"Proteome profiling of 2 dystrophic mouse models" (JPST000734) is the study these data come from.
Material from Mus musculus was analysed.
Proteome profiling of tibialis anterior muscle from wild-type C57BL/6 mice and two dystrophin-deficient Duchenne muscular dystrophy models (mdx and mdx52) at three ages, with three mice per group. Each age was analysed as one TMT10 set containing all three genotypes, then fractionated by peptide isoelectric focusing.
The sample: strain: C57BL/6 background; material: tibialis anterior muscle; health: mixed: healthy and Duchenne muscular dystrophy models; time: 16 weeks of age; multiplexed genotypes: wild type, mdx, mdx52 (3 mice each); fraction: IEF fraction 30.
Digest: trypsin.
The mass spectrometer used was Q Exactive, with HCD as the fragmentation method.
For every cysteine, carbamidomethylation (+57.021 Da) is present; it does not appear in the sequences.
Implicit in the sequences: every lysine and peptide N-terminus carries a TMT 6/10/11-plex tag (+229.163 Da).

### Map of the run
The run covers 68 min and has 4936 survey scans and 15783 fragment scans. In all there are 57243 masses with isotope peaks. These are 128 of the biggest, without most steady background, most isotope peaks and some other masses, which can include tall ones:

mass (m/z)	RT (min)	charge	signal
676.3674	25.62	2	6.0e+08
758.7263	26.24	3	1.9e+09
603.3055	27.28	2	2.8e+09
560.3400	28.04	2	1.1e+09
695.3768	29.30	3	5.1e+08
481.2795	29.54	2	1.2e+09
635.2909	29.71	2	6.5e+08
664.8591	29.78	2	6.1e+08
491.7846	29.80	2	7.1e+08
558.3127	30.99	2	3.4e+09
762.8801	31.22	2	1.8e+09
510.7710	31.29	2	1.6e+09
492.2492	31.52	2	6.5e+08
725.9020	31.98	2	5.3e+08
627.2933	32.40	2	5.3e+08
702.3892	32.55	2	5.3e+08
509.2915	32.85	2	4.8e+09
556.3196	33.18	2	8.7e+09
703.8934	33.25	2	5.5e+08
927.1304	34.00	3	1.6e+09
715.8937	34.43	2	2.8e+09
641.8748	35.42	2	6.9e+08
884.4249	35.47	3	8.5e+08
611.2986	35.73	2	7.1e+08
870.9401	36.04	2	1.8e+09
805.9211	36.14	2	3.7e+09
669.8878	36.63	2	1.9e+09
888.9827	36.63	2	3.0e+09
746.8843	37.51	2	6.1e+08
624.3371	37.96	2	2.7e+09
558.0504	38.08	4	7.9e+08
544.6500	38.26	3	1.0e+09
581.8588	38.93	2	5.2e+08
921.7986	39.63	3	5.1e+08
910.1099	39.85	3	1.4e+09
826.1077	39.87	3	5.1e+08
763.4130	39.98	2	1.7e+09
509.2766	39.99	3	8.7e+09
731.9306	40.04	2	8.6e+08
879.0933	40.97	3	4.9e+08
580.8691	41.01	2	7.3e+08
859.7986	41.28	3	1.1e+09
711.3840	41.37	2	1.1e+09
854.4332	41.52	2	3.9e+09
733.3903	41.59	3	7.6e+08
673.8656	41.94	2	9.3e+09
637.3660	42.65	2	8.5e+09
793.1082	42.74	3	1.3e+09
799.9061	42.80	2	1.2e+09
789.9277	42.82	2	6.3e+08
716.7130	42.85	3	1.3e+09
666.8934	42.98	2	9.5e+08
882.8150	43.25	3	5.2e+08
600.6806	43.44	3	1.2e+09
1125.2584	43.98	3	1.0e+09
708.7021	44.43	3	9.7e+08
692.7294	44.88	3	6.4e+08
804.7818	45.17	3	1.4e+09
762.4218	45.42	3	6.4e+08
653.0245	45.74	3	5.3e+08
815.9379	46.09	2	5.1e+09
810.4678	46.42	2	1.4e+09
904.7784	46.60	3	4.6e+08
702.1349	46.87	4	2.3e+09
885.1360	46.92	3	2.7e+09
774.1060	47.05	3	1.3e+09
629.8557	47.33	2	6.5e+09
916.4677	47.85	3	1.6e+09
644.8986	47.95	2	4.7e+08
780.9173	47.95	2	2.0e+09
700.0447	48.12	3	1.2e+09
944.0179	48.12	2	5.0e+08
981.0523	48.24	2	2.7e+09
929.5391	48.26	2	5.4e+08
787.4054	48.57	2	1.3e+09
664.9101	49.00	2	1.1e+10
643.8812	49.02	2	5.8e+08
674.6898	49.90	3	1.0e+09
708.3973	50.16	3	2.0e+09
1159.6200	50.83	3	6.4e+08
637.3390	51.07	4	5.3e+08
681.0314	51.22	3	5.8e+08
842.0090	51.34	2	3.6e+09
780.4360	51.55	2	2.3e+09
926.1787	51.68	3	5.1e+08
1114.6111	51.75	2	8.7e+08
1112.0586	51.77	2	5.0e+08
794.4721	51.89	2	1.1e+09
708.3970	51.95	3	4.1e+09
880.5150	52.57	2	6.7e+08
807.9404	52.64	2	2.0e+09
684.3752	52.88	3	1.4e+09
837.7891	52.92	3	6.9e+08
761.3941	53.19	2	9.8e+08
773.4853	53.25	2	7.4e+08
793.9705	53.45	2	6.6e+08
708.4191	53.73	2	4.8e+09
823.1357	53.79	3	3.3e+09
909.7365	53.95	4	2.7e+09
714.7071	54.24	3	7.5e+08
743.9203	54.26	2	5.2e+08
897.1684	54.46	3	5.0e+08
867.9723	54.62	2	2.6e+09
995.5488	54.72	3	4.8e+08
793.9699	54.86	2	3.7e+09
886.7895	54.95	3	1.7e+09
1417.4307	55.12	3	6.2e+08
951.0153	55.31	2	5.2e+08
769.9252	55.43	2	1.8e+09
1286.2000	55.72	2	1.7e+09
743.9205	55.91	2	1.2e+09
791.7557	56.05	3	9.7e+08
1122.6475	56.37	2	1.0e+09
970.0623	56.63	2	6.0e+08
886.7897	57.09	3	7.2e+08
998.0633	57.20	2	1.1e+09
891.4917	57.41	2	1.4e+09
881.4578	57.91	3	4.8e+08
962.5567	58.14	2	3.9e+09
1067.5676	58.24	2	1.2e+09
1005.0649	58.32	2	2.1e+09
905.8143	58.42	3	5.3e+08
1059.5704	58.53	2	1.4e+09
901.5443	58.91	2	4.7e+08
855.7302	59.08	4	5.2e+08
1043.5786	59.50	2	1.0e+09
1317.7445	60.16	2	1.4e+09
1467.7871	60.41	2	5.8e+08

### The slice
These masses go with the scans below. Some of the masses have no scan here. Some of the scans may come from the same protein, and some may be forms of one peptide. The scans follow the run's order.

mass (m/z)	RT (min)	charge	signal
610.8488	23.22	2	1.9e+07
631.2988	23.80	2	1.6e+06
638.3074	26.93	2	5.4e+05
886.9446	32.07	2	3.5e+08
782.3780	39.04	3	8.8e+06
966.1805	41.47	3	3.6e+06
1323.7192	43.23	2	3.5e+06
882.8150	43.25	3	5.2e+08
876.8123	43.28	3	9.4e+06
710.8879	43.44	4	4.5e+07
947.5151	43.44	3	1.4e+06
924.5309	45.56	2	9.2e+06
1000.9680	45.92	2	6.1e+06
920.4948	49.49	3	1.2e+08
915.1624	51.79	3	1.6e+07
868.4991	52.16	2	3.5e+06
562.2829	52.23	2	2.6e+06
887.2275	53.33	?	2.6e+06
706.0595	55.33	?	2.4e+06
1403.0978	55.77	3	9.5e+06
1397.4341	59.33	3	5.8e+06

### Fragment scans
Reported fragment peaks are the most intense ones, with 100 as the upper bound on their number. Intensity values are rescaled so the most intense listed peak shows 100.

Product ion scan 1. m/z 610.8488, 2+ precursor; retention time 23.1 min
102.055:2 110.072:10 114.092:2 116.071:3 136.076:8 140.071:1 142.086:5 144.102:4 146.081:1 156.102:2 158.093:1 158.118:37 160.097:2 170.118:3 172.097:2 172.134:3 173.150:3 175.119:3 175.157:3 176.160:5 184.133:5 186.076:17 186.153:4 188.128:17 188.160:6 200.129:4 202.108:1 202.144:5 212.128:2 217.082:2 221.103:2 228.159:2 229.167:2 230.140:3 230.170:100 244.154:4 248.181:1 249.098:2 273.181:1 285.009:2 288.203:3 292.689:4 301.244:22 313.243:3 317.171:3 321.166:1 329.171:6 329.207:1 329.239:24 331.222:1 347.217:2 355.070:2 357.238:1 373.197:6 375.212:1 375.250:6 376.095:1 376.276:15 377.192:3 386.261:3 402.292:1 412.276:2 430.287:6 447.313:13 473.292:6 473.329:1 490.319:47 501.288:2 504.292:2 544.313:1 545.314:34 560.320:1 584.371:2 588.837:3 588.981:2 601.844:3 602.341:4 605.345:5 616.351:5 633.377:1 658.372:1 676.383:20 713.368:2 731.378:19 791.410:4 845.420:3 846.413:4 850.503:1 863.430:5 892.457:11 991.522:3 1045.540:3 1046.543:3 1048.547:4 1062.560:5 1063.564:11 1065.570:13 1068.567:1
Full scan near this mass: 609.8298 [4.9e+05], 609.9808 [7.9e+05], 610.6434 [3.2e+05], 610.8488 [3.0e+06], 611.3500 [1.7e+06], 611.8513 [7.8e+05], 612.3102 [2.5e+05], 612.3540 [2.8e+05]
Peak labels:
230.170,whole tag
301.244,a1
329.239,b1
376.276,y1
402.292,a2
412.276,b2-H2O
430.287,b2
473.292,y2-NH3
490.319,y2
545.314,b3
601.844,precursor-H2O++
602.341,precursor-NH3++
605.345,y3
616.351,b4
658.372,y4-H2O
676.383,y4
713.368,b5-H2O
731.378,b5
791.410,y5
845.420,b6
892.457,y6
Peptide call: VTDADNK (99%)

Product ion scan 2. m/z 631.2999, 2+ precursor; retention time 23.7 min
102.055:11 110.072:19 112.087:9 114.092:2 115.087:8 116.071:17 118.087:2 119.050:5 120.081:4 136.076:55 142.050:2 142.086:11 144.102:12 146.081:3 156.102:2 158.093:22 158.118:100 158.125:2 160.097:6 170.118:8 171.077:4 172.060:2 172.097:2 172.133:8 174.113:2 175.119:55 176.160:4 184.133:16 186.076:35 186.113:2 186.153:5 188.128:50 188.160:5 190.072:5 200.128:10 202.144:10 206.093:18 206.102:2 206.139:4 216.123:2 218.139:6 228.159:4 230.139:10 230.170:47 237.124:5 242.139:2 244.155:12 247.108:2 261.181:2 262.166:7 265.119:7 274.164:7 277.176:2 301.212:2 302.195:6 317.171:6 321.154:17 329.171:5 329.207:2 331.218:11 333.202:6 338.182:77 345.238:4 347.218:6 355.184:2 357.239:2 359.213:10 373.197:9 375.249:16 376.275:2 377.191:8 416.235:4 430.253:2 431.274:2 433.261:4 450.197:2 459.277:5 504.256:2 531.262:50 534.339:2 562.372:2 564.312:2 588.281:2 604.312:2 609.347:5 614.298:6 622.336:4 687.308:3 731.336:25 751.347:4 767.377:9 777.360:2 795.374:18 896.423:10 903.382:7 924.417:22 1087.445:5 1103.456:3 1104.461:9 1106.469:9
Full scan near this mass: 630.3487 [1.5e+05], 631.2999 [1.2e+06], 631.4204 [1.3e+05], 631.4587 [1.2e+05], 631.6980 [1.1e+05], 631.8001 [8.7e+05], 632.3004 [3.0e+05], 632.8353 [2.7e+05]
Peak labels:
102.055,imm E
112.087,imm R-NH3
136.076,imm Y
158.093,y1-NH3
175.119,y1
230.170,whole tag
321.154,y2-NH3
331.218,a1
338.182,y2
359.213,b1
416.235,b2
450.197,y3-NH3
531.262,b3
614.298,b4-H2O
731.336,y5
767.377,a5
777.360,b5-H2O
795.374,b5
896.423,a6
903.382,y7
924.417,b6
Peptide call: EGDTYEYR (95%)

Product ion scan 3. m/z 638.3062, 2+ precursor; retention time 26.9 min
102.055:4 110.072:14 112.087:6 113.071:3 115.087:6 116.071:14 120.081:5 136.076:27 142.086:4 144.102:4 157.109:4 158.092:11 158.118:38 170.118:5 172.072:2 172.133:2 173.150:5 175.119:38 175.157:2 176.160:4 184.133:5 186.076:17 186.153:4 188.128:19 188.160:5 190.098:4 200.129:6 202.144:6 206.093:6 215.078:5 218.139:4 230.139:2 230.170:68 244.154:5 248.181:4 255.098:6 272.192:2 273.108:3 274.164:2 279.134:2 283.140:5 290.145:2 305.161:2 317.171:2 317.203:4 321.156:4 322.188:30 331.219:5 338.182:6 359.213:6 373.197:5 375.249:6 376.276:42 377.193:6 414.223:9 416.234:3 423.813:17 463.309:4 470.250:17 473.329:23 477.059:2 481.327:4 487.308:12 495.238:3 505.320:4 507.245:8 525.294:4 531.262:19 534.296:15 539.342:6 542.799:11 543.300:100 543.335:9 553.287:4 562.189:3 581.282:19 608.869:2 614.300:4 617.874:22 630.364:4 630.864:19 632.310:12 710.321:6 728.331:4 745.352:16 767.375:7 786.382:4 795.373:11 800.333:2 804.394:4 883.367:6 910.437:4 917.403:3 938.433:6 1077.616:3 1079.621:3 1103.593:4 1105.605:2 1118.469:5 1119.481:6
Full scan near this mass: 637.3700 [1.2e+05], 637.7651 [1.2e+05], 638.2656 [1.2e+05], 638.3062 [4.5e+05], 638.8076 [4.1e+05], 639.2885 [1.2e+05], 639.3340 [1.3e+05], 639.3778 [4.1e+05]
Against scan 2, this peptide measures about 14.01 Da heavier. Shared peaks include scan 2's b1, b2, b3, b5, y1 and y2. Moved by the same mass: that scan's b6 to 938.433, y5 to 745.352, y7 to 917.403.
Peak labels:
102.055,imm E
112.087,imm R-NH3
136.076,imm Y
157.109,y1-H2O
158.092,y1-NH3
175.119,y1
230.170,whole tag
321.156,y2-NH3
331.219,a1
338.182,y2
359.213,b1
416.234,b2
531.262,b3
614.300,b4-H2O
632.310,b4
728.331,y5-NH3
745.352,y5
767.375,a5
795.373,b5
910.437,a6
917.403,y7
938.433,b6
Peptide call: EGDTYE[Methyl]YR (90%)

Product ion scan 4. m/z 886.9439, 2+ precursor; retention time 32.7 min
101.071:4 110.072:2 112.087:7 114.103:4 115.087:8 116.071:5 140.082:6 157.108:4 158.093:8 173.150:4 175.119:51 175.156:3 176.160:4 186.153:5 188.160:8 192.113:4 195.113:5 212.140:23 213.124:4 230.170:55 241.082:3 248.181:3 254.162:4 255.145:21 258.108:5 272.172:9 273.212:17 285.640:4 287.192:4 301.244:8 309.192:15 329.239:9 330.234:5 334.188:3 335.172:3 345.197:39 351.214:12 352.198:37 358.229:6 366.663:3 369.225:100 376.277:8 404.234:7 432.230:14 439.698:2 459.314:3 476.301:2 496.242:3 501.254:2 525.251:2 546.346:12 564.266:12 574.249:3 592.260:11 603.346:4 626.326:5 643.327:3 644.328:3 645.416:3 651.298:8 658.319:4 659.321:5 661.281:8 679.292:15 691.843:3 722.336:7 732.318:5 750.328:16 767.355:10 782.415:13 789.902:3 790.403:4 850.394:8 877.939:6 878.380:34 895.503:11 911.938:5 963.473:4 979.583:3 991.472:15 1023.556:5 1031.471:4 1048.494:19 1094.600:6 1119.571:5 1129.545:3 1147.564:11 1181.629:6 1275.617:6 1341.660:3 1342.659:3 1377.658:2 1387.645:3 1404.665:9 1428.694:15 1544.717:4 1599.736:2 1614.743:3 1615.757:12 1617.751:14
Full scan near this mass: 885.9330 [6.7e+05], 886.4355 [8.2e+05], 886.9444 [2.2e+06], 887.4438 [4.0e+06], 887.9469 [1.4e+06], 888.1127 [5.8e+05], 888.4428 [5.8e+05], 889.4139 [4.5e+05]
Peak labels:
101.071,imm Q
112.087,imm R-NH3
157.108,y1-H2O
158.093,y1-NH3
175.119,y1
195.113,int PP
230.170,whole tag
254.162,y2-H2O
255.145,y2-NH3
258.108,int QE
272.172,y2
345.197,b1
351.214,y3-H2O
352.198,y3-NH3
369.225,y3
404.234,a2
432.230,b2
564.266,a3
574.249,b3-H2O
592.260,b3
626.326,y5
651.298,a4
661.281,b4-H2O
679.292,b4
722.336,a5
732.318,b5-H2O
750.328,b5
782.415,y7
877.939,precursor-H2O++
895.503,y8
963.473,a7
991.472,b7
1023.556,y9
1031.471,b8-NH3
1048.494,b8
1094.600,y10
1119.571,a9
1129.545,b9-H2O
1147.564,b9
1181.629,y11
1275.617,b10
1341.660,y12
1342.659,y12 iso1
1387.645,b11-NH3
1404.665,b11
1428.694,y13
Peptide call: DSCSAQLGVQEPPR (99%)

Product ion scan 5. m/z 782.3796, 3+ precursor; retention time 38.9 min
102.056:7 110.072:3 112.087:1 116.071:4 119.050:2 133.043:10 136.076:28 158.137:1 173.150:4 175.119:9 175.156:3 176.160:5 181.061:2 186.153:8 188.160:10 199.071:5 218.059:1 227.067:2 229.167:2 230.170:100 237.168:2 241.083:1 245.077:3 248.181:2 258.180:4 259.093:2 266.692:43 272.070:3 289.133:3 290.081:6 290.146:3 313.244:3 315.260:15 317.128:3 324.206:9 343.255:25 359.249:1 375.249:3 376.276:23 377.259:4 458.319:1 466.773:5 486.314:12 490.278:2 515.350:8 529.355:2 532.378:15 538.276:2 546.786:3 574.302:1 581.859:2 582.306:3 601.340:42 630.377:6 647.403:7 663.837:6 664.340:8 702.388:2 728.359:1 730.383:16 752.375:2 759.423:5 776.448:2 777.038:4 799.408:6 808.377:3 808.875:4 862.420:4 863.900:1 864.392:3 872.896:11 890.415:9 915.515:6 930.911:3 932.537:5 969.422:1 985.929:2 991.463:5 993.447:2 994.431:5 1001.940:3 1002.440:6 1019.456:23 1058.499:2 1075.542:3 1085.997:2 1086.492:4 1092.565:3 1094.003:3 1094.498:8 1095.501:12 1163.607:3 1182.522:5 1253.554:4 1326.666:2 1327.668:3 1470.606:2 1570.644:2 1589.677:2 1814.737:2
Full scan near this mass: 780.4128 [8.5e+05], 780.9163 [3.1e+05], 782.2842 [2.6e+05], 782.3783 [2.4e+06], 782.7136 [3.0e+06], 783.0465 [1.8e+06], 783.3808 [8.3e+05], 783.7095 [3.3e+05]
Peak labels:
102.056,imm E
112.087,imm R-NH3
133.043,imm C(cam)
136.076,imm Y
218.059,int CG
227.067,int DE-H2O
230.170,whole tag
241.083,int E[Methyl]D-H2O
245.077,int DE
258.180,y2-NH3++
259.093,int E[Methyl]D
266.692,y2++
272.070,int EC-H2O
290.081,int EC
315.260,a1
317.128,int CGV
324.206,y3++
343.255,b1
359.249,y1-NH3
376.276,y1
458.319,a2
466.773,y6++
486.314,b2
515.350,y2-NH3
532.378,y2
538.276,y7-NH3++
546.786,y7++
582.306,y8++
601.340,b3
630.377,y3-NH3
647.403,y3
663.837,y9++
664.340,y9++ iso1
702.388,a4
728.359,y10++
730.383,b4
759.423,y4-NH3
776.448,y4
808.377,y11++
808.875,y11++ iso1
862.420,a5
872.896,y12++
890.415,b5
915.515,y6-NH3
932.537,y6
991.463,a6
1001.940,y14++
1002.440,y14++ iso1
1019.456,b6
1075.542,y7-NH3
1092.565,y7
1163.607,y8
1182.522,b7
1253.554,b8
1326.666,y9
1327.668,y9 iso1
1470.606,b10
Peptide call: LE[Methyl]DECEYACGVEDRK (90%)

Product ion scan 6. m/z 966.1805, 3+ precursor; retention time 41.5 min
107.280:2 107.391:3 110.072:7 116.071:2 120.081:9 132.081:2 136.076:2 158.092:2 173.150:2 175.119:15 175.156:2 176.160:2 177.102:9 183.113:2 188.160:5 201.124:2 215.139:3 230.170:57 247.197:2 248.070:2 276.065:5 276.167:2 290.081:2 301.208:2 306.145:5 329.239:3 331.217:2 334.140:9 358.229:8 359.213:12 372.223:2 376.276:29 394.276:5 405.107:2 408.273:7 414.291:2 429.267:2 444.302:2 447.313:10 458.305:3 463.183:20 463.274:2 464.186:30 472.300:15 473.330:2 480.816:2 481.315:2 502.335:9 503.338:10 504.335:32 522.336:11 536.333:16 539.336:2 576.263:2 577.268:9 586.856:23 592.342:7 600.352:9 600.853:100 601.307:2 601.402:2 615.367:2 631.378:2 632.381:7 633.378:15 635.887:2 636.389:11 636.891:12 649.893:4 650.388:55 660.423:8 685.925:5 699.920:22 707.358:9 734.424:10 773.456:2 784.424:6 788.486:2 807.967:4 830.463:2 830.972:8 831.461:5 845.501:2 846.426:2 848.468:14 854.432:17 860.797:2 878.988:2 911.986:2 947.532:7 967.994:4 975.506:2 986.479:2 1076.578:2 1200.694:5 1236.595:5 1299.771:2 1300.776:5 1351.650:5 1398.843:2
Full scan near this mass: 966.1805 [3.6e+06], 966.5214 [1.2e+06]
Peak labels:
120.081,imm F
230.170,whole tag
248.070,int N[Deamidated]C-CO
276.065,int N[Deamidated]C
290.081,int CE
329.239,b1
376.276,y1
405.107,int N[Deamidated]CE
408.273,b3++
447.313,y2
472.300,b4++
504.335,y3
536.333,b5++
592.342,b6-NH3++
600.853,b6++
615.367,y4-H2O
633.378,y4
650.388,b7++
699.920,b8++
734.424,y5
773.456,b9++
830.463,y6-H2O
830.972,b10++
848.468,y6
947.532,y7
975.506,b12++
1076.578,y8
1200.694,b6
1299.771,b7
1398.843,b8
Peptide call: VKEQQEVVFN[Deamidated]CEVNTEGAK (99%)

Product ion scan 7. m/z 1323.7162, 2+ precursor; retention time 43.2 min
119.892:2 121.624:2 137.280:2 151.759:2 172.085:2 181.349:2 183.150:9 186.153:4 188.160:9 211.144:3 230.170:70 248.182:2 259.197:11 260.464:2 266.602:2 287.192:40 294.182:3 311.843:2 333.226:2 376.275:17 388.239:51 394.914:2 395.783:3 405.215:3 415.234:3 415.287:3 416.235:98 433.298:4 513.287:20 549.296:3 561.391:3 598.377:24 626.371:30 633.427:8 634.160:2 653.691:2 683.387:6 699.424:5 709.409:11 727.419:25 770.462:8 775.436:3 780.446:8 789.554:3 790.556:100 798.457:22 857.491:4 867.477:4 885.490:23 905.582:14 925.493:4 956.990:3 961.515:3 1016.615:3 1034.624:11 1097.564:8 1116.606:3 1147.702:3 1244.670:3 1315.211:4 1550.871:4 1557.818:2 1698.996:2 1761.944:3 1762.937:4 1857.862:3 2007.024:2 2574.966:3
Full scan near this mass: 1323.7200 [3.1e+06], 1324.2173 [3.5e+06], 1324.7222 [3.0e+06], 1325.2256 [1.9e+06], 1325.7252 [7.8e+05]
Peak labels:
183.150,int PL-CO
211.144,int PL
230.170,whole tag
259.197,a1
287.192,b1
376.275,y1
388.239,a2
415.287,int GK
416.235,b2
513.287,b3
598.377,a4
626.371,b4
699.424,a5
709.409,b5-H2O
727.419,b5
770.462,a6
775.436,y9++
780.446,b6-H2O
790.556,y3
798.457,b6
857.491,a7
867.477,b7-H2O
885.490,b7
905.582,y4
1016.615,y5-H2O
1034.624,y5
1097.564,b9
1147.702,y6
1315.211,precursor-NH3++
1761.944,y11
1762.937,y11 iso1
Peptide call: GEPLTASPDCEIIEDGKK (98%)

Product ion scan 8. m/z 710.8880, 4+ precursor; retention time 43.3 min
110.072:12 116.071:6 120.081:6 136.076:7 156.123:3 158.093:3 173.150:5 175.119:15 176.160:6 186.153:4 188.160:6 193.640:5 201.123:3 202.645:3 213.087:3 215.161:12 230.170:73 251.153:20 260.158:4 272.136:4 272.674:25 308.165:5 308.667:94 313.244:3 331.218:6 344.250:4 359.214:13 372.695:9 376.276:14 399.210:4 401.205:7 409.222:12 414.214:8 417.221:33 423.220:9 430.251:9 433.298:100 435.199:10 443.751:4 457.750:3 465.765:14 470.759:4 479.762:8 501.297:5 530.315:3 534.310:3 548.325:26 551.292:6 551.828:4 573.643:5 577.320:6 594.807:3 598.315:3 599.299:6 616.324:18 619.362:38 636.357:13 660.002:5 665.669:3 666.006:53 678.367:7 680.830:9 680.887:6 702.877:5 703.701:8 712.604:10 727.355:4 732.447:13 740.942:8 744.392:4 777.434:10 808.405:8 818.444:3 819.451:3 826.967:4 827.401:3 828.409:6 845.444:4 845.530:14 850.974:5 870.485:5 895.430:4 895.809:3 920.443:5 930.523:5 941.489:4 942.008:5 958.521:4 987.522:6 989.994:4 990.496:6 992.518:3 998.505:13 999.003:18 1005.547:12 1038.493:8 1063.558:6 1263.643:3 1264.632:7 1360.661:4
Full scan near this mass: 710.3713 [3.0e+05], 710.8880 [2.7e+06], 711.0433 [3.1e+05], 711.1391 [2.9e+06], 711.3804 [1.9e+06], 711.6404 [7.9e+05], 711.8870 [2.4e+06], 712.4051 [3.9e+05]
Peak labels:
136.076,imm Y
193.640,b1++
230.170,whole tag
251.153,b2++
308.667,b3++
372.695,b4++
376.276,y1
401.205,int LE[Methyl]SG
414.214,b5-H2O++
423.220,b5++
433.298,y2
470.759,b6-H2O++
479.762,b6++
501.297,b2
530.315,y3-H2O
548.325,y3
551.292,b7++
594.807,b8++
598.315,b3-H2O
599.299,b3-NH3
616.324,b3
619.362,y4
636.357,int DKY
666.006,b13+++
680.830,b10++
703.701,b14+++
727.355,b4-NH3
732.447,y5
740.942,y9++
826.967,y11++
828.409,b5-NH3
845.530,y6
870.485,y12++
930.523,a6
941.489,b6-NH3
942.008,y13++
958.521,b6
989.994,b13-NH3++
990.496,b13-NH3++ iso1
998.505,b13++
999.003,b13++ iso1
1360.661,b10
Peptide call: RDDQTLE[Methyl]SGDKYDIIADGK (90%)

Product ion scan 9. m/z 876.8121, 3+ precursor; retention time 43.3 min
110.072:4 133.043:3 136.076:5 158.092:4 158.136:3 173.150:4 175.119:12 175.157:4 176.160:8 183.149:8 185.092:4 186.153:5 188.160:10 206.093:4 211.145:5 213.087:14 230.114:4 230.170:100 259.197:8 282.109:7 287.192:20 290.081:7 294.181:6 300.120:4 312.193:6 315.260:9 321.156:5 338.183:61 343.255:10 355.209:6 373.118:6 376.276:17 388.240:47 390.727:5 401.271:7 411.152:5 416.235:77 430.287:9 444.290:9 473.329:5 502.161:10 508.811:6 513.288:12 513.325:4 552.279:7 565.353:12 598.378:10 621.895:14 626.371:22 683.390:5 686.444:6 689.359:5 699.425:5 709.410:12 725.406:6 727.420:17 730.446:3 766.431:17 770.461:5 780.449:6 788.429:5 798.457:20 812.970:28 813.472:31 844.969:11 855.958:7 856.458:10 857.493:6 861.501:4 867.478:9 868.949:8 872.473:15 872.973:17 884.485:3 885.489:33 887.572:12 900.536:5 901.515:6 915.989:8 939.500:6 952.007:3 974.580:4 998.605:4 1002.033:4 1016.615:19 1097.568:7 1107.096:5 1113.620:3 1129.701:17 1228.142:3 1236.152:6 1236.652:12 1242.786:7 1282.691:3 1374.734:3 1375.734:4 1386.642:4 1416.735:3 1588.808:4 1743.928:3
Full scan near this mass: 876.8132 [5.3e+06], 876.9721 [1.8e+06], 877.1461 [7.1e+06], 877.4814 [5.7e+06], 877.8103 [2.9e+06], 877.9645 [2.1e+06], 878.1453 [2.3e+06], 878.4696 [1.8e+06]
Relative to scan 7, the neutral mass is about 18.00 Da lighter. Shared peaks include scan 7's b2, b3, b4, b5, b6, b7, b9 and y1. Shifted by that mass, divided by the ion's charge: that scan's y4 to 887.572, y5 to 1016.615, y6 to 1129.701, y9++ to 766.431, y11 to 1743.928.
Peak labels:
133.043,imm C(cam)
183.149,int PL-CO
185.092,int SP
211.145,int PL
213.087,int PD
230.170,whole tag
259.197,a1
282.109,int SPD-H2O
287.192,b1
290.081,int CE
294.181,int PLT-H2O
300.120,int SPD
312.193,int PLT
373.118,int PDC
376.276,y1
388.240,a2
416.235,b2
444.290,y4++
502.161,int PDCE
508.811,y5++
513.288,b3
565.353,y6++
598.378,a4
621.895,y7++
626.371,b4
699.425,a5
709.410,b5-H2O
727.420,b5
766.431,y9++
770.461,a6
780.449,b6-H2O
798.457,b6
857.493,a7
867.478,b7-H2O
872.473,y11++
872.973,y11++ iso1
885.489,b7
887.572,y4
915.989,y12++
998.605,y5-H2O
1002.033,y14++
1016.615,y5
1097.568,b9
1107.096,y16++
1129.701,y6
1242.786,y7
1386.642,b11
1743.928,y11
Peptide call: GEPLTASPDCEIIED[Dehydrated]GKK (90%)

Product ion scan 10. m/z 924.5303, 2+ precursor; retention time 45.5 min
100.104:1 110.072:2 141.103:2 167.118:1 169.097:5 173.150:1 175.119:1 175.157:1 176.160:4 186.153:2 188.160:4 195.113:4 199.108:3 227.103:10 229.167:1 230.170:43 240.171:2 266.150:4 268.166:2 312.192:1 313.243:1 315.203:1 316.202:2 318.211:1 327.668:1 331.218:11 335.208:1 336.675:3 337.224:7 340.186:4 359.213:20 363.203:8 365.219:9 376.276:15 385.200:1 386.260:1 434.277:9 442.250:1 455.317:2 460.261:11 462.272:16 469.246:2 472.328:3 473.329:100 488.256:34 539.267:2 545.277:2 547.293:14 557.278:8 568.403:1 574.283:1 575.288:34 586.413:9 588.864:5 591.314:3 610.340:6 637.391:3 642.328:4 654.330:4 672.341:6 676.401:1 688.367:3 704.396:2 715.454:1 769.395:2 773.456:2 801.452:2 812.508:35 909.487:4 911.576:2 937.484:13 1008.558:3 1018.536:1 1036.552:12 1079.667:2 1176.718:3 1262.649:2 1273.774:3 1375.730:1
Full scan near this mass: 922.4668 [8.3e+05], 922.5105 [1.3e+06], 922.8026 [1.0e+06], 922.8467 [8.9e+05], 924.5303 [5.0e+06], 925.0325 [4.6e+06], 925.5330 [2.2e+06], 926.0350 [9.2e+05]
Peak labels:
141.103,int PA-CO
167.118,int PP-CO
169.097,int PA
195.113,int PP
199.108,int PE-CO
227.103,int PE
230.170,whole tag
266.150,int PPA
268.166,int PAV
331.218,a1
340.186,int PEI
359.213,b1
363.203,int PPPA
365.219,int PPAV
376.276,y1
455.317,y2-H2O
460.261,a2
462.272,int PPPAV
473.329,y2
488.256,b2
547.293,a3
557.278,b3-H2O
568.403,y3-H2O
575.288,b3
586.413,y3
588.864,y9++
591.314,int PPAVPE
637.391,y10++
654.330,b4-H2O
672.341,b4
715.454,y4
769.395,b5
812.508,y5
909.487,a7
911.576,y6
937.484,b7
1008.558,a8
1018.536,b8-H2O
1036.552,b8
1079.667,y8
1176.718,y9
1262.649,b10
1273.774,y10
1375.730,b11
Peptide call: EESPPPAVPEIPK (99%)

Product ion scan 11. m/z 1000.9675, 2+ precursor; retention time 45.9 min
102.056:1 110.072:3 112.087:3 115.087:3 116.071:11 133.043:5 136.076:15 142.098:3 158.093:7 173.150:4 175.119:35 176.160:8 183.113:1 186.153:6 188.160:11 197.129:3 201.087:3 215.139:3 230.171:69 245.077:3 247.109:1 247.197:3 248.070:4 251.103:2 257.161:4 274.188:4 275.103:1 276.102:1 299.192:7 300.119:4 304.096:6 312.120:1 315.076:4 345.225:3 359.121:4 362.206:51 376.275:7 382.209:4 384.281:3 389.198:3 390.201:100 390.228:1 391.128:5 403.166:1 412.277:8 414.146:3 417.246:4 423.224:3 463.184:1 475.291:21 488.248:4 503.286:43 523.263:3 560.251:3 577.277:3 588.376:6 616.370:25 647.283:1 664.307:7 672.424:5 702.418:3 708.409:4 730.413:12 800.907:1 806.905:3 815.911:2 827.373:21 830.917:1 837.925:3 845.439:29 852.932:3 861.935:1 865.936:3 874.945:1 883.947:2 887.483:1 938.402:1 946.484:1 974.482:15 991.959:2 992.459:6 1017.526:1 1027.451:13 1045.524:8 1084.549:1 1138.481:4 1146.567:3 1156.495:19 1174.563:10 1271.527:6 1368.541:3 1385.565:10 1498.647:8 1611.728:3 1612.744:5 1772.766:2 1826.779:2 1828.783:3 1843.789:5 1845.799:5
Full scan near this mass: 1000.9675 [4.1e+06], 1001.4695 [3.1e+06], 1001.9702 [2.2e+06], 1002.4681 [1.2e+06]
Peak labels:
102.056,imm E
112.087,imm R-NH3
133.043,imm C(cam)
136.076,imm Y
158.093,y1-NH3
175.119,y1
201.087,int EA
230.171,whole tag
245.077,int DE
248.070,int SC
251.103,int YS
257.161,y2-NH3
274.188,y2
276.102,int CE[Methyl]-CO
304.096,int CE[Methyl]
359.121,int NDE
362.206,a1
390.201,b1
391.128,int SCE[Methyl]
403.166,int CE[Methyl]V
417.246,y3
475.291,a2
503.286,b2
560.251,y4-NH3
577.277,y4
588.376,a3
616.370,b3
647.283,y5-NH3
664.307,y5
702.418,a4
730.413,b4
827.373,y6
845.439,b5
938.402,y7-H2O
946.484,a6
974.482,b6
991.959,precursor-H2O++
992.459,precursor-NH3++
1017.526,a7
1027.451,y8
1045.524,b7
1138.481,y9-H2O
1146.567,a8
1156.495,y9
1174.563,b8
1271.527,y10
1368.541,y11-NH3
1385.565,y11
1498.647,y12
1611.728,y13
1612.744,y13 iso1
Peptide call: CLLNDEAEYSCE[Methyl]VR (90%)

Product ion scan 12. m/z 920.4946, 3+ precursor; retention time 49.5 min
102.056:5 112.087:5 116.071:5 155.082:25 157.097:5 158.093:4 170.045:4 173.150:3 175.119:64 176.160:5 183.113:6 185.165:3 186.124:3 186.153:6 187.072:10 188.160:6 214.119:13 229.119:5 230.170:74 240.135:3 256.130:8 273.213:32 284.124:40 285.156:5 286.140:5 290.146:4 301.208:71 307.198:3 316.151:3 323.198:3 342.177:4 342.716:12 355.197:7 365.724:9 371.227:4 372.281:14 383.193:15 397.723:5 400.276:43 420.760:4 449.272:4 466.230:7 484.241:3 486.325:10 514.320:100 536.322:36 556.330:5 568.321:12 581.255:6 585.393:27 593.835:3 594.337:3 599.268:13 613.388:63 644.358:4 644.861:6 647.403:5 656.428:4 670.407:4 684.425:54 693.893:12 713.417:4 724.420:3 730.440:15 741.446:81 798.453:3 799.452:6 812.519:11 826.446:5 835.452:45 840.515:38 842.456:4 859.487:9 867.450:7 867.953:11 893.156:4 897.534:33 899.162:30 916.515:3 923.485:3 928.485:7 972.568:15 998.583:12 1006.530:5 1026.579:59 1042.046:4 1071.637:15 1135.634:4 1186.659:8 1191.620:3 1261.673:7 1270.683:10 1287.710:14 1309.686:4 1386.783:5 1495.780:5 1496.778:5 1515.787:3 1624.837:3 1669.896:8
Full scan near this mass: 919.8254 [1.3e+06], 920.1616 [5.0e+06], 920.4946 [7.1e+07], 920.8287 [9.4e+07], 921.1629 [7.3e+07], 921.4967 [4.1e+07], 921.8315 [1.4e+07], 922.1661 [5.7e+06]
Peak labels:
102.056,imm E
112.087,imm R-NH3
155.082,int PG
157.097,int GV
158.093,y1-NH3
175.119,y1
186.124,int VN-CO
187.072,int GE
214.119,int VN
229.119,int EV
230.170,whole tag
273.213,a1
284.124,int GEP
285.156,int NVA
286.140,int VGE
290.146,y2
301.208,b1
316.151,int VTD
342.177,int NVAG
365.724,y4-CH4SO++
372.281,a2
383.193,int VGEP
397.723,y4++
400.276,b2
484.241,int PGEVT
486.325,a3
514.320,b3
536.322,y7-CH4SO++
568.321,y7++
585.393,a4
599.268,int PGEVTD
613.388,b4
647.403,y3
656.428,a5
684.425,b5
724.420,b6-NH3
730.440,y4-CH4SO
741.446,b6
812.519,a7
835.452,y13-CH4SO++
840.515,b7
859.487,y5-CH4SO
867.450,y13++
867.953,y13++ iso1
897.534,b8
899.162,precursor-CH4SO+++
923.485,y5
972.568,y6-CH4SO
998.583,a9
1026.579,b9
1071.637,y7-CH4SO
1135.634,y7
1186.659,y8-CH4SO
1287.710,y9-CH4SO
1309.686,b12
1386.783,y10-CH4SO
1624.837,b15
1669.896,y13-CH4SO
Peptide call: AVNVAGVGEPGEVTDVIEM[Oxidation]KDR (99%)

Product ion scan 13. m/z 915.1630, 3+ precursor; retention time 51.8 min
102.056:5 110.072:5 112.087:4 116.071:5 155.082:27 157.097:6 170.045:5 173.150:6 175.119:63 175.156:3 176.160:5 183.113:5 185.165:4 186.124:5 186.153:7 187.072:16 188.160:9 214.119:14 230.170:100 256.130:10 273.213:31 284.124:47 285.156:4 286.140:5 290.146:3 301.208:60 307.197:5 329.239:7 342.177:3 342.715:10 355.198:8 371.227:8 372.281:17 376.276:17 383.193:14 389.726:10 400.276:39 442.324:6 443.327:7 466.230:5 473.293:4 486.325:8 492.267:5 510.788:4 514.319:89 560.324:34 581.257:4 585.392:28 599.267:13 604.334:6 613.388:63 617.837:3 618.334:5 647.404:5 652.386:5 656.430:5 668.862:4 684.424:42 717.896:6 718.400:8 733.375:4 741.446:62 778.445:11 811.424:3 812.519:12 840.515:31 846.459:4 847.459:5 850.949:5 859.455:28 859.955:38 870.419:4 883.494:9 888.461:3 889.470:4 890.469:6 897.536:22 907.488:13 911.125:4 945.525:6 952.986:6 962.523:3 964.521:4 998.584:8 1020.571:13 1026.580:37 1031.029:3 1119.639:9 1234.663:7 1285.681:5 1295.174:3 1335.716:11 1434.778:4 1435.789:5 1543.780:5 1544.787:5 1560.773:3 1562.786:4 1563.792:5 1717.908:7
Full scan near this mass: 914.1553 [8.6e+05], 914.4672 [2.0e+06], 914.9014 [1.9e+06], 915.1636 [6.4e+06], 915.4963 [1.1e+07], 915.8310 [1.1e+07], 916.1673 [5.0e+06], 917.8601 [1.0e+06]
Relative to scan 12, the neutral mass is about 15.99 Da lighter. Recurring here: scan 12's b5, b6, b7, b8, b9, y1, y2 and y3. Shifted by that mass, divided by the ion's charge: scan 12's y4++ to 389.726, y5 to 907.488, y7 to 1119.639, y7++ to 560.324, y13++ to 859.455.
Peak labels:
102.056,imm E
112.087,imm R-NH3
155.082,int PG
157.097,int GV
175.119,y1
186.124,int VN-CO
187.072,int GE
214.119,int VN
230.170,whole tag
273.213,a1
284.124,int GEP
285.156,int NVA
286.140,int VGE
290.146,y2
301.208,b1
342.177,int NVAG
372.281,a2
383.193,int VGEP
389.726,y4++
400.276,b2
473.293,int KD
486.325,a3
510.788,y6++
514.319,b3
560.324,y7++
585.392,a4
599.267,int PGEVTD
604.334,int MKD
613.388,b4
617.837,y8++
647.404,y3
656.430,a5
684.424,b5
717.896,y10++
718.400,y10++ iso1
733.375,int EMKD
741.446,b6
778.445,y4
812.519,a7
840.515,b7
850.949,y13-NH3++
859.455,y13++
859.955,y13++ iso1
889.470,y5-H2O
890.469,y5-NH3
897.536,b8
907.488,y5
998.584,a9
1020.571,y6
1026.580,b9
1119.639,y7
1234.663,y8
1335.716,y9
1434.778,y10
1435.789,y10 iso1
1717.908,y13
Peptide call: AVNVAGVGEPGEVTDVIEMKDR (99%)

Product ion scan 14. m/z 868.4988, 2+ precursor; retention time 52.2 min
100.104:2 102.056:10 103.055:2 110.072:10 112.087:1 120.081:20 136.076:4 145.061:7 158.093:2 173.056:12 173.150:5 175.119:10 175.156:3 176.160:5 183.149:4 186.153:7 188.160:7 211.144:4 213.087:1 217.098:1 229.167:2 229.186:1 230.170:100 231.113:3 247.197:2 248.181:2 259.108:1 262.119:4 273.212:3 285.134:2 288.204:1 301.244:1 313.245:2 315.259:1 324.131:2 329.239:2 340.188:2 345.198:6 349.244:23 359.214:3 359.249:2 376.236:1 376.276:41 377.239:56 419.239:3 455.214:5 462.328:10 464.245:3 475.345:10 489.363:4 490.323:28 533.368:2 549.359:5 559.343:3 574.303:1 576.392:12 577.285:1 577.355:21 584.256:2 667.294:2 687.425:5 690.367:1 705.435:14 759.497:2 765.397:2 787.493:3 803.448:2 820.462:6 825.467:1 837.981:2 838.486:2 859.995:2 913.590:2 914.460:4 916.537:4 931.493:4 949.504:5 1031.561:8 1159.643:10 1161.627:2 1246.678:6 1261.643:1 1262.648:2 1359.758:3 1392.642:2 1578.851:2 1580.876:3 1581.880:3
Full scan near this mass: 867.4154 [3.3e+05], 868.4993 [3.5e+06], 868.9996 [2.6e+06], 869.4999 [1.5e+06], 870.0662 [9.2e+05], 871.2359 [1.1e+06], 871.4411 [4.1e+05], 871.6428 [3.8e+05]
Peak labels:
102.056,imm E
120.081,imm F
183.149,int PL-CO
211.144,int PL
230.170,whole tag
340.188,int PLE
349.244,a1
359.249,y1-NH3
376.276,y1
377.239,b1
455.214,int PLED
462.328,a2
475.345,y2
490.323,b2
549.359,a3
559.343,b3-H2O
576.392,y3
577.355,b3
584.256,int PLEDQ[Deamidated]
687.425,y4-H2O
705.435,y4
759.497,a5
787.493,b5
820.462,y5
916.537,b6
931.493,y6-H2O
949.504,y6
1031.561,b7
1159.643,y8
1246.678,y9
1261.643,b9
1262.648,b9 iso1
1359.758,y10
Peptide call: FISPLEDQ[Deamidated]TVK (99%)

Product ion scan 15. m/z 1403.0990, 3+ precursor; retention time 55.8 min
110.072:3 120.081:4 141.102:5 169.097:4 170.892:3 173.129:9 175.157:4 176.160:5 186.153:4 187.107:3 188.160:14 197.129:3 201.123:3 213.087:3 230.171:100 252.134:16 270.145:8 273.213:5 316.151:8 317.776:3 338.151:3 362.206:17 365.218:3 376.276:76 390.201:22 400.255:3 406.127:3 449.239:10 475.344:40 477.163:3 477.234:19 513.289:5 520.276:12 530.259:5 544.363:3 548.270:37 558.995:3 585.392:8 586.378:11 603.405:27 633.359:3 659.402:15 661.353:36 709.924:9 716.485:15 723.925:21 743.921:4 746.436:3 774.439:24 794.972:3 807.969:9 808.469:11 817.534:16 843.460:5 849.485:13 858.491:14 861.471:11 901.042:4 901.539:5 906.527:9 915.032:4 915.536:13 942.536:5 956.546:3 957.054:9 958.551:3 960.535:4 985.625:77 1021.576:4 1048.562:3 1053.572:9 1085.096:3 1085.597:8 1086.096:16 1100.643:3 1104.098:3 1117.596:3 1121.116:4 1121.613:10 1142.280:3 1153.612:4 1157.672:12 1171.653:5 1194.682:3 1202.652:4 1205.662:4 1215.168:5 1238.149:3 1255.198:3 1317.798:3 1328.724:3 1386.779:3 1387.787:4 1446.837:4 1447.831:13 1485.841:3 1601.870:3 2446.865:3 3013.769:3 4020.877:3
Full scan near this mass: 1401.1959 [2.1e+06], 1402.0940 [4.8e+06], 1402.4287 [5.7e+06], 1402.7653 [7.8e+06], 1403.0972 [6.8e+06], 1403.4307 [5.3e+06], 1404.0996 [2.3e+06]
Peak labels:
141.102,int PA-CO
169.097,int PA
173.129,int LS-CO
187.107,int SV
201.123,int LS
213.087,int DP
230.171,whole tag
252.134,int PAT-H2O
270.145,int PAT
316.151,int SID
362.206,a1
376.276,y1
390.201,b1
406.127,int M[Oxidation]EE
449.239,a2
475.344,y2
477.163,int M[Oxidation]EEA
477.234,b2
520.276,a3
530.259,b3-H2O
544.363,int SVK
548.270,b3
585.392,y3-H2O
586.378,y3-NH3
603.405,y3
633.359,a4
659.402,b8++
661.353,b4
716.485,y4
723.925,b9++
774.439,b5
807.969,b11++
808.469,b11++ iso1
817.534,y5
843.460,b6-H2O
849.485,b12-H2O++
858.491,b12++
861.471,b6
906.527,b13-NH3++
915.032,b13++
915.536,b13++ iso1
942.536,b7-H2O
960.535,b7
985.625,y7
1100.643,y8
1117.596,b16++
1157.672,y9
1202.652,b18++
1317.798,b8
1386.779,y11
1387.787,y11 iso1
1446.837,b9
1447.831,b9 iso1
1485.841,y12
Peptide call: CSALLSVKEPATIM[Oxidation]EEAVSIDVTQGDPATLQVK selected as M+3 (99%)

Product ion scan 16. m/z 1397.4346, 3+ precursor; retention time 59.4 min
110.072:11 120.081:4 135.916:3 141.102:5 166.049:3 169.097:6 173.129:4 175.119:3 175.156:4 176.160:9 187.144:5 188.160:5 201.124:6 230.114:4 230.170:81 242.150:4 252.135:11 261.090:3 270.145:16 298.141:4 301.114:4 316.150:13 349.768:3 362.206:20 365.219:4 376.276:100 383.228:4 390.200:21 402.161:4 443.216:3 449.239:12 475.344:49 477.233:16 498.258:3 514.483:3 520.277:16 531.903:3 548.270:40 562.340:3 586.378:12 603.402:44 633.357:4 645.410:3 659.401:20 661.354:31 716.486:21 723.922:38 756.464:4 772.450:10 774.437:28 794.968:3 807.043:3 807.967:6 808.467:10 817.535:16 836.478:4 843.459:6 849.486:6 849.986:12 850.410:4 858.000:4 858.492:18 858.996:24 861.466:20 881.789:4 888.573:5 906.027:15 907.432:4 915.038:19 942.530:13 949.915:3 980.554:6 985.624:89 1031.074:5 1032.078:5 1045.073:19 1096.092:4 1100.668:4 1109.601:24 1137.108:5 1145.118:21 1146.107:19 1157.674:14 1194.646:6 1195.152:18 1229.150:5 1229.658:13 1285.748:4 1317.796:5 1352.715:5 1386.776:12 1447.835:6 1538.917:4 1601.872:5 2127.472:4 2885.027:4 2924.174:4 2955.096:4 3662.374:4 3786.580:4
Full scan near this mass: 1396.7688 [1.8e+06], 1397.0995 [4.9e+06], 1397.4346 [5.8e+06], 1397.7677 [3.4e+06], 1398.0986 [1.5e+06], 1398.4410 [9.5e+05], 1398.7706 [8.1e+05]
Peak labels:
141.102,int PA-CO
169.097,int PA
173.129,int LS-CO
201.124,int LS
230.114,int TQ
230.170,whole tag
242.150,int LQ
252.135,int PAT-H2O
261.090,int ME
270.145,int PAT
298.141,int EPA
301.114,int QGD
316.150,int SID
362.206,a1
376.276,y1
383.228,int PATI
390.200,b1
402.161,int TQGD
449.239,a2
475.344,y2
477.233,b2
520.277,a3
548.270,b3
586.378,y3-NH3
603.402,y3
633.357,a4
659.401,b8++
661.354,b4
716.486,y4
723.922,b9++
772.450,b10++
774.437,b5
807.967,b11++
808.467,b11++ iso1
817.535,y5
843.459,b6-H2O
849.486,b12-H2O++
849.986,b12-NH3++
858.492,b12++
858.996,b12++ iso1
861.466,b6
888.573,y6
906.027,b13-H2O++
915.038,b13++
942.530,b7-H2O
980.554,b14++
985.624,y7
1045.073,b15++
1109.601,b16++
1145.118,b17++
1157.674,y9
1194.646,b18++
1195.152,b18++ iso1
1229.150,b19-H2O++
1229.658,b19-NH3++
1317.796,b8
1386.776,y11
Peptide call: CSALLSVKEPATIMEEAVSIDVTQGDPATLQVK selected as M+2 (99%)

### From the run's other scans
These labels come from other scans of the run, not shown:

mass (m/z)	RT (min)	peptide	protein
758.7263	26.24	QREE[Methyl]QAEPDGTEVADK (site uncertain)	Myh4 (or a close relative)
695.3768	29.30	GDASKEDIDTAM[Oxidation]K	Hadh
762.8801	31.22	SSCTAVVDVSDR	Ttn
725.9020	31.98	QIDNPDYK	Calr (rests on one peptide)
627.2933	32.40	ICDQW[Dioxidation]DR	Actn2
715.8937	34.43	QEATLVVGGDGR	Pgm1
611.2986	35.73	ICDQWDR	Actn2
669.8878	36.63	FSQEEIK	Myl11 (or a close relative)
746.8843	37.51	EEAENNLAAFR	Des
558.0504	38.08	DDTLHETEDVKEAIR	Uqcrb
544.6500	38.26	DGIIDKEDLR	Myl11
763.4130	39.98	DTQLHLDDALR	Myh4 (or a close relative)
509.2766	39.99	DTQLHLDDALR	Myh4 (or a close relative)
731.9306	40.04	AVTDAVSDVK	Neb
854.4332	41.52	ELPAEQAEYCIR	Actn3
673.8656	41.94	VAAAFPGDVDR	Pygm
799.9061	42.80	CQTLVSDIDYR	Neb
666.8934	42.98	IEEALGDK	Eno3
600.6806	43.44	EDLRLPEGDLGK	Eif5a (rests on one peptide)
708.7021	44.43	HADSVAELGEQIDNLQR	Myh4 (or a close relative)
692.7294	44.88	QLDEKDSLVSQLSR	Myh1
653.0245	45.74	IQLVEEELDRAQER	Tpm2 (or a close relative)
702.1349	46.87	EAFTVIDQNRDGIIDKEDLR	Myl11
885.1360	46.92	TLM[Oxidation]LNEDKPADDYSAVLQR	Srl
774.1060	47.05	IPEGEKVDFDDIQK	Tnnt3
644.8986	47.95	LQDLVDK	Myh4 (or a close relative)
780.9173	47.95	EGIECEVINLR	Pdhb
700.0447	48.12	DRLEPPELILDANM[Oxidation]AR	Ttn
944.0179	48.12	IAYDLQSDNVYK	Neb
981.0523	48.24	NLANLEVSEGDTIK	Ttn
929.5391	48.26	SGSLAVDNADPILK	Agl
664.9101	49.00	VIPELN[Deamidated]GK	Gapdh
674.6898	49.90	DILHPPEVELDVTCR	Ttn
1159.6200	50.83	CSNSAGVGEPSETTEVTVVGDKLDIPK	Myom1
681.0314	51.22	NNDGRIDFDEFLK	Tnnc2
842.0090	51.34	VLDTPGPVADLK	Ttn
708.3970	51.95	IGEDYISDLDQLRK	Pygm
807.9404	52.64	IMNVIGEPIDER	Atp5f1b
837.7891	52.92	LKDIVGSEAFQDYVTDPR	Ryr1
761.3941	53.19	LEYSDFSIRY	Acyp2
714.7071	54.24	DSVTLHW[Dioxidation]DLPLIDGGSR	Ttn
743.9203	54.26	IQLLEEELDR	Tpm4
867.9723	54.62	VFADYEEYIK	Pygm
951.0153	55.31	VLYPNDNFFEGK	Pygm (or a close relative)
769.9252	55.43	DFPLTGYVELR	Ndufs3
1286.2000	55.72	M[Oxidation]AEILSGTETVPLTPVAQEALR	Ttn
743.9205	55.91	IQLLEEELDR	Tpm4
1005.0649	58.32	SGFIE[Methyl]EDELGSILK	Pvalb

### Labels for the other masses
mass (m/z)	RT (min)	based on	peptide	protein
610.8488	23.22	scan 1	VTDADNK	Ttn
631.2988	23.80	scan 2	EGDTYEYR	Ttn
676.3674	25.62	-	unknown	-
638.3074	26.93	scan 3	EGDTYE[Methyl]YR	Ttn
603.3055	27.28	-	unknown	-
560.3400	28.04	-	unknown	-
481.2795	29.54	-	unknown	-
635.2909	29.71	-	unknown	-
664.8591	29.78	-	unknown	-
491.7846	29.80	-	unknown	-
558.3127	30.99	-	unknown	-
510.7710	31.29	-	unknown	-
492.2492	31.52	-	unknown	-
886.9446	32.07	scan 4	DSCSAQLGVQEPPR	Ttn
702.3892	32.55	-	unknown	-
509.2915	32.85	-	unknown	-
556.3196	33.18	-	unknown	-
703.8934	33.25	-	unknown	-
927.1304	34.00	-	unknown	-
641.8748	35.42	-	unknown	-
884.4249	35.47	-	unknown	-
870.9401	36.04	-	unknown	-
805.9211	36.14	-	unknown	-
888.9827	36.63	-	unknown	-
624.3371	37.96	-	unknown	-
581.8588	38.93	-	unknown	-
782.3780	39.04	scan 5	LE[Methyl]DECEYACGVEDRK	Ttn
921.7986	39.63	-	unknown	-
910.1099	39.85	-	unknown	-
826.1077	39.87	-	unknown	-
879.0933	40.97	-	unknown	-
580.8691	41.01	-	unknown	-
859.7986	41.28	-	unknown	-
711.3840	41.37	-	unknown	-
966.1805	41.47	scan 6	VKEQQEVVFN[Deamidated]CEVNTEGAK	Ttn
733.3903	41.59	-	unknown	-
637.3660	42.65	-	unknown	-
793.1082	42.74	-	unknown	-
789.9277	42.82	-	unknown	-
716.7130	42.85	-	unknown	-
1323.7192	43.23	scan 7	GEPLTASPDCEIIEDGKK	Ttn
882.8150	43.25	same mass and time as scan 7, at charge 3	GEPLTASPDCEIIEDGKK	Ttn
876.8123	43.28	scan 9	GEPLTASPDCEIIED[Dehydrated]GKK	Ttn
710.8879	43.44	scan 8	RDDQTLE[Methyl]SGDKYDIIADGK	Ttn
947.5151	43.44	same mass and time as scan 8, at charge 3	RDDQTLE[Methyl]SGDKYDIIADGK	Ttn
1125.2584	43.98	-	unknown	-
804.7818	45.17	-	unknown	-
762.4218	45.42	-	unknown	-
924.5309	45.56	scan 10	EESPPPAVPEIPK	Ttn
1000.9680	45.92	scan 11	CLLNDEAEYSCE[Methyl]VR	Ttn
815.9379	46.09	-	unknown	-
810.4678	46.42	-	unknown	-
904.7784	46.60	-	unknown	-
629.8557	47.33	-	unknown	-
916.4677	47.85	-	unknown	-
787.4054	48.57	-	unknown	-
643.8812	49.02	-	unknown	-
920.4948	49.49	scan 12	AVNVAGVGEPGEVTDVIEM[Oxidation]KDR	Ttn
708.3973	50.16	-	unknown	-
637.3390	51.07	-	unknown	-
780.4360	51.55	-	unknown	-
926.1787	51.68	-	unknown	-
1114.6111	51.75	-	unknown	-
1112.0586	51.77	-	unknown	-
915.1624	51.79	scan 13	AVNVAGVGEPGEVTDVIEMKDR	Ttn
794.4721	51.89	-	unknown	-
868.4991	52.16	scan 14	FISPLEDQ[Deamidated]TVK	Ttn
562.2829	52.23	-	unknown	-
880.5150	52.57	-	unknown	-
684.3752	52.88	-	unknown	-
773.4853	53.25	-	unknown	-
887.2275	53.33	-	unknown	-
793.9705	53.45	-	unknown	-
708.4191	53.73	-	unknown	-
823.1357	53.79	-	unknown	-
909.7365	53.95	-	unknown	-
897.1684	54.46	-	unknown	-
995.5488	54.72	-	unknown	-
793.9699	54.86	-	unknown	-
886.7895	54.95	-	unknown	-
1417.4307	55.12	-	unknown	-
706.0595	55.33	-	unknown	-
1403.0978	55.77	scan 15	CSALLSVKEPATIM[Oxidation]EEAVSIDVTQGDPATLQVK selected as M+3	Ttn
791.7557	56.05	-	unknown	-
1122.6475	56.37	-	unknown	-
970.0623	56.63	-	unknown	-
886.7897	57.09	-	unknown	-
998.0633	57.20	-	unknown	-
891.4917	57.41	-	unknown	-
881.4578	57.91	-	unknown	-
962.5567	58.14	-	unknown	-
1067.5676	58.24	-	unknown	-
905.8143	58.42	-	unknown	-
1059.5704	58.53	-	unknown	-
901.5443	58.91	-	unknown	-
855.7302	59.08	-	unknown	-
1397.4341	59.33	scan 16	CSALLSVKEPATIMEEAVSIDVTQGDPATLQVK selected as M+2	Ttn
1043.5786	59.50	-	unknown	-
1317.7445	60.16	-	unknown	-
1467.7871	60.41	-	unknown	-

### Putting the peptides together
- Scans 1, 2, 3, 4, 5, 6, 7, 8, 9, 10, 11, 12, 13, 14, 15 and 16: 12 peptides of Titin (Ttn, A2ASS6). These scans cover residues 4487-4493, 5457-5489, 8181-8194, 10279-10291, 13365-13375, 13576-13593, 14224-14237, 14375-14393, 14440-14458, 14675-14689, 18286-18307 and 18572-18579 of its 35213 residues.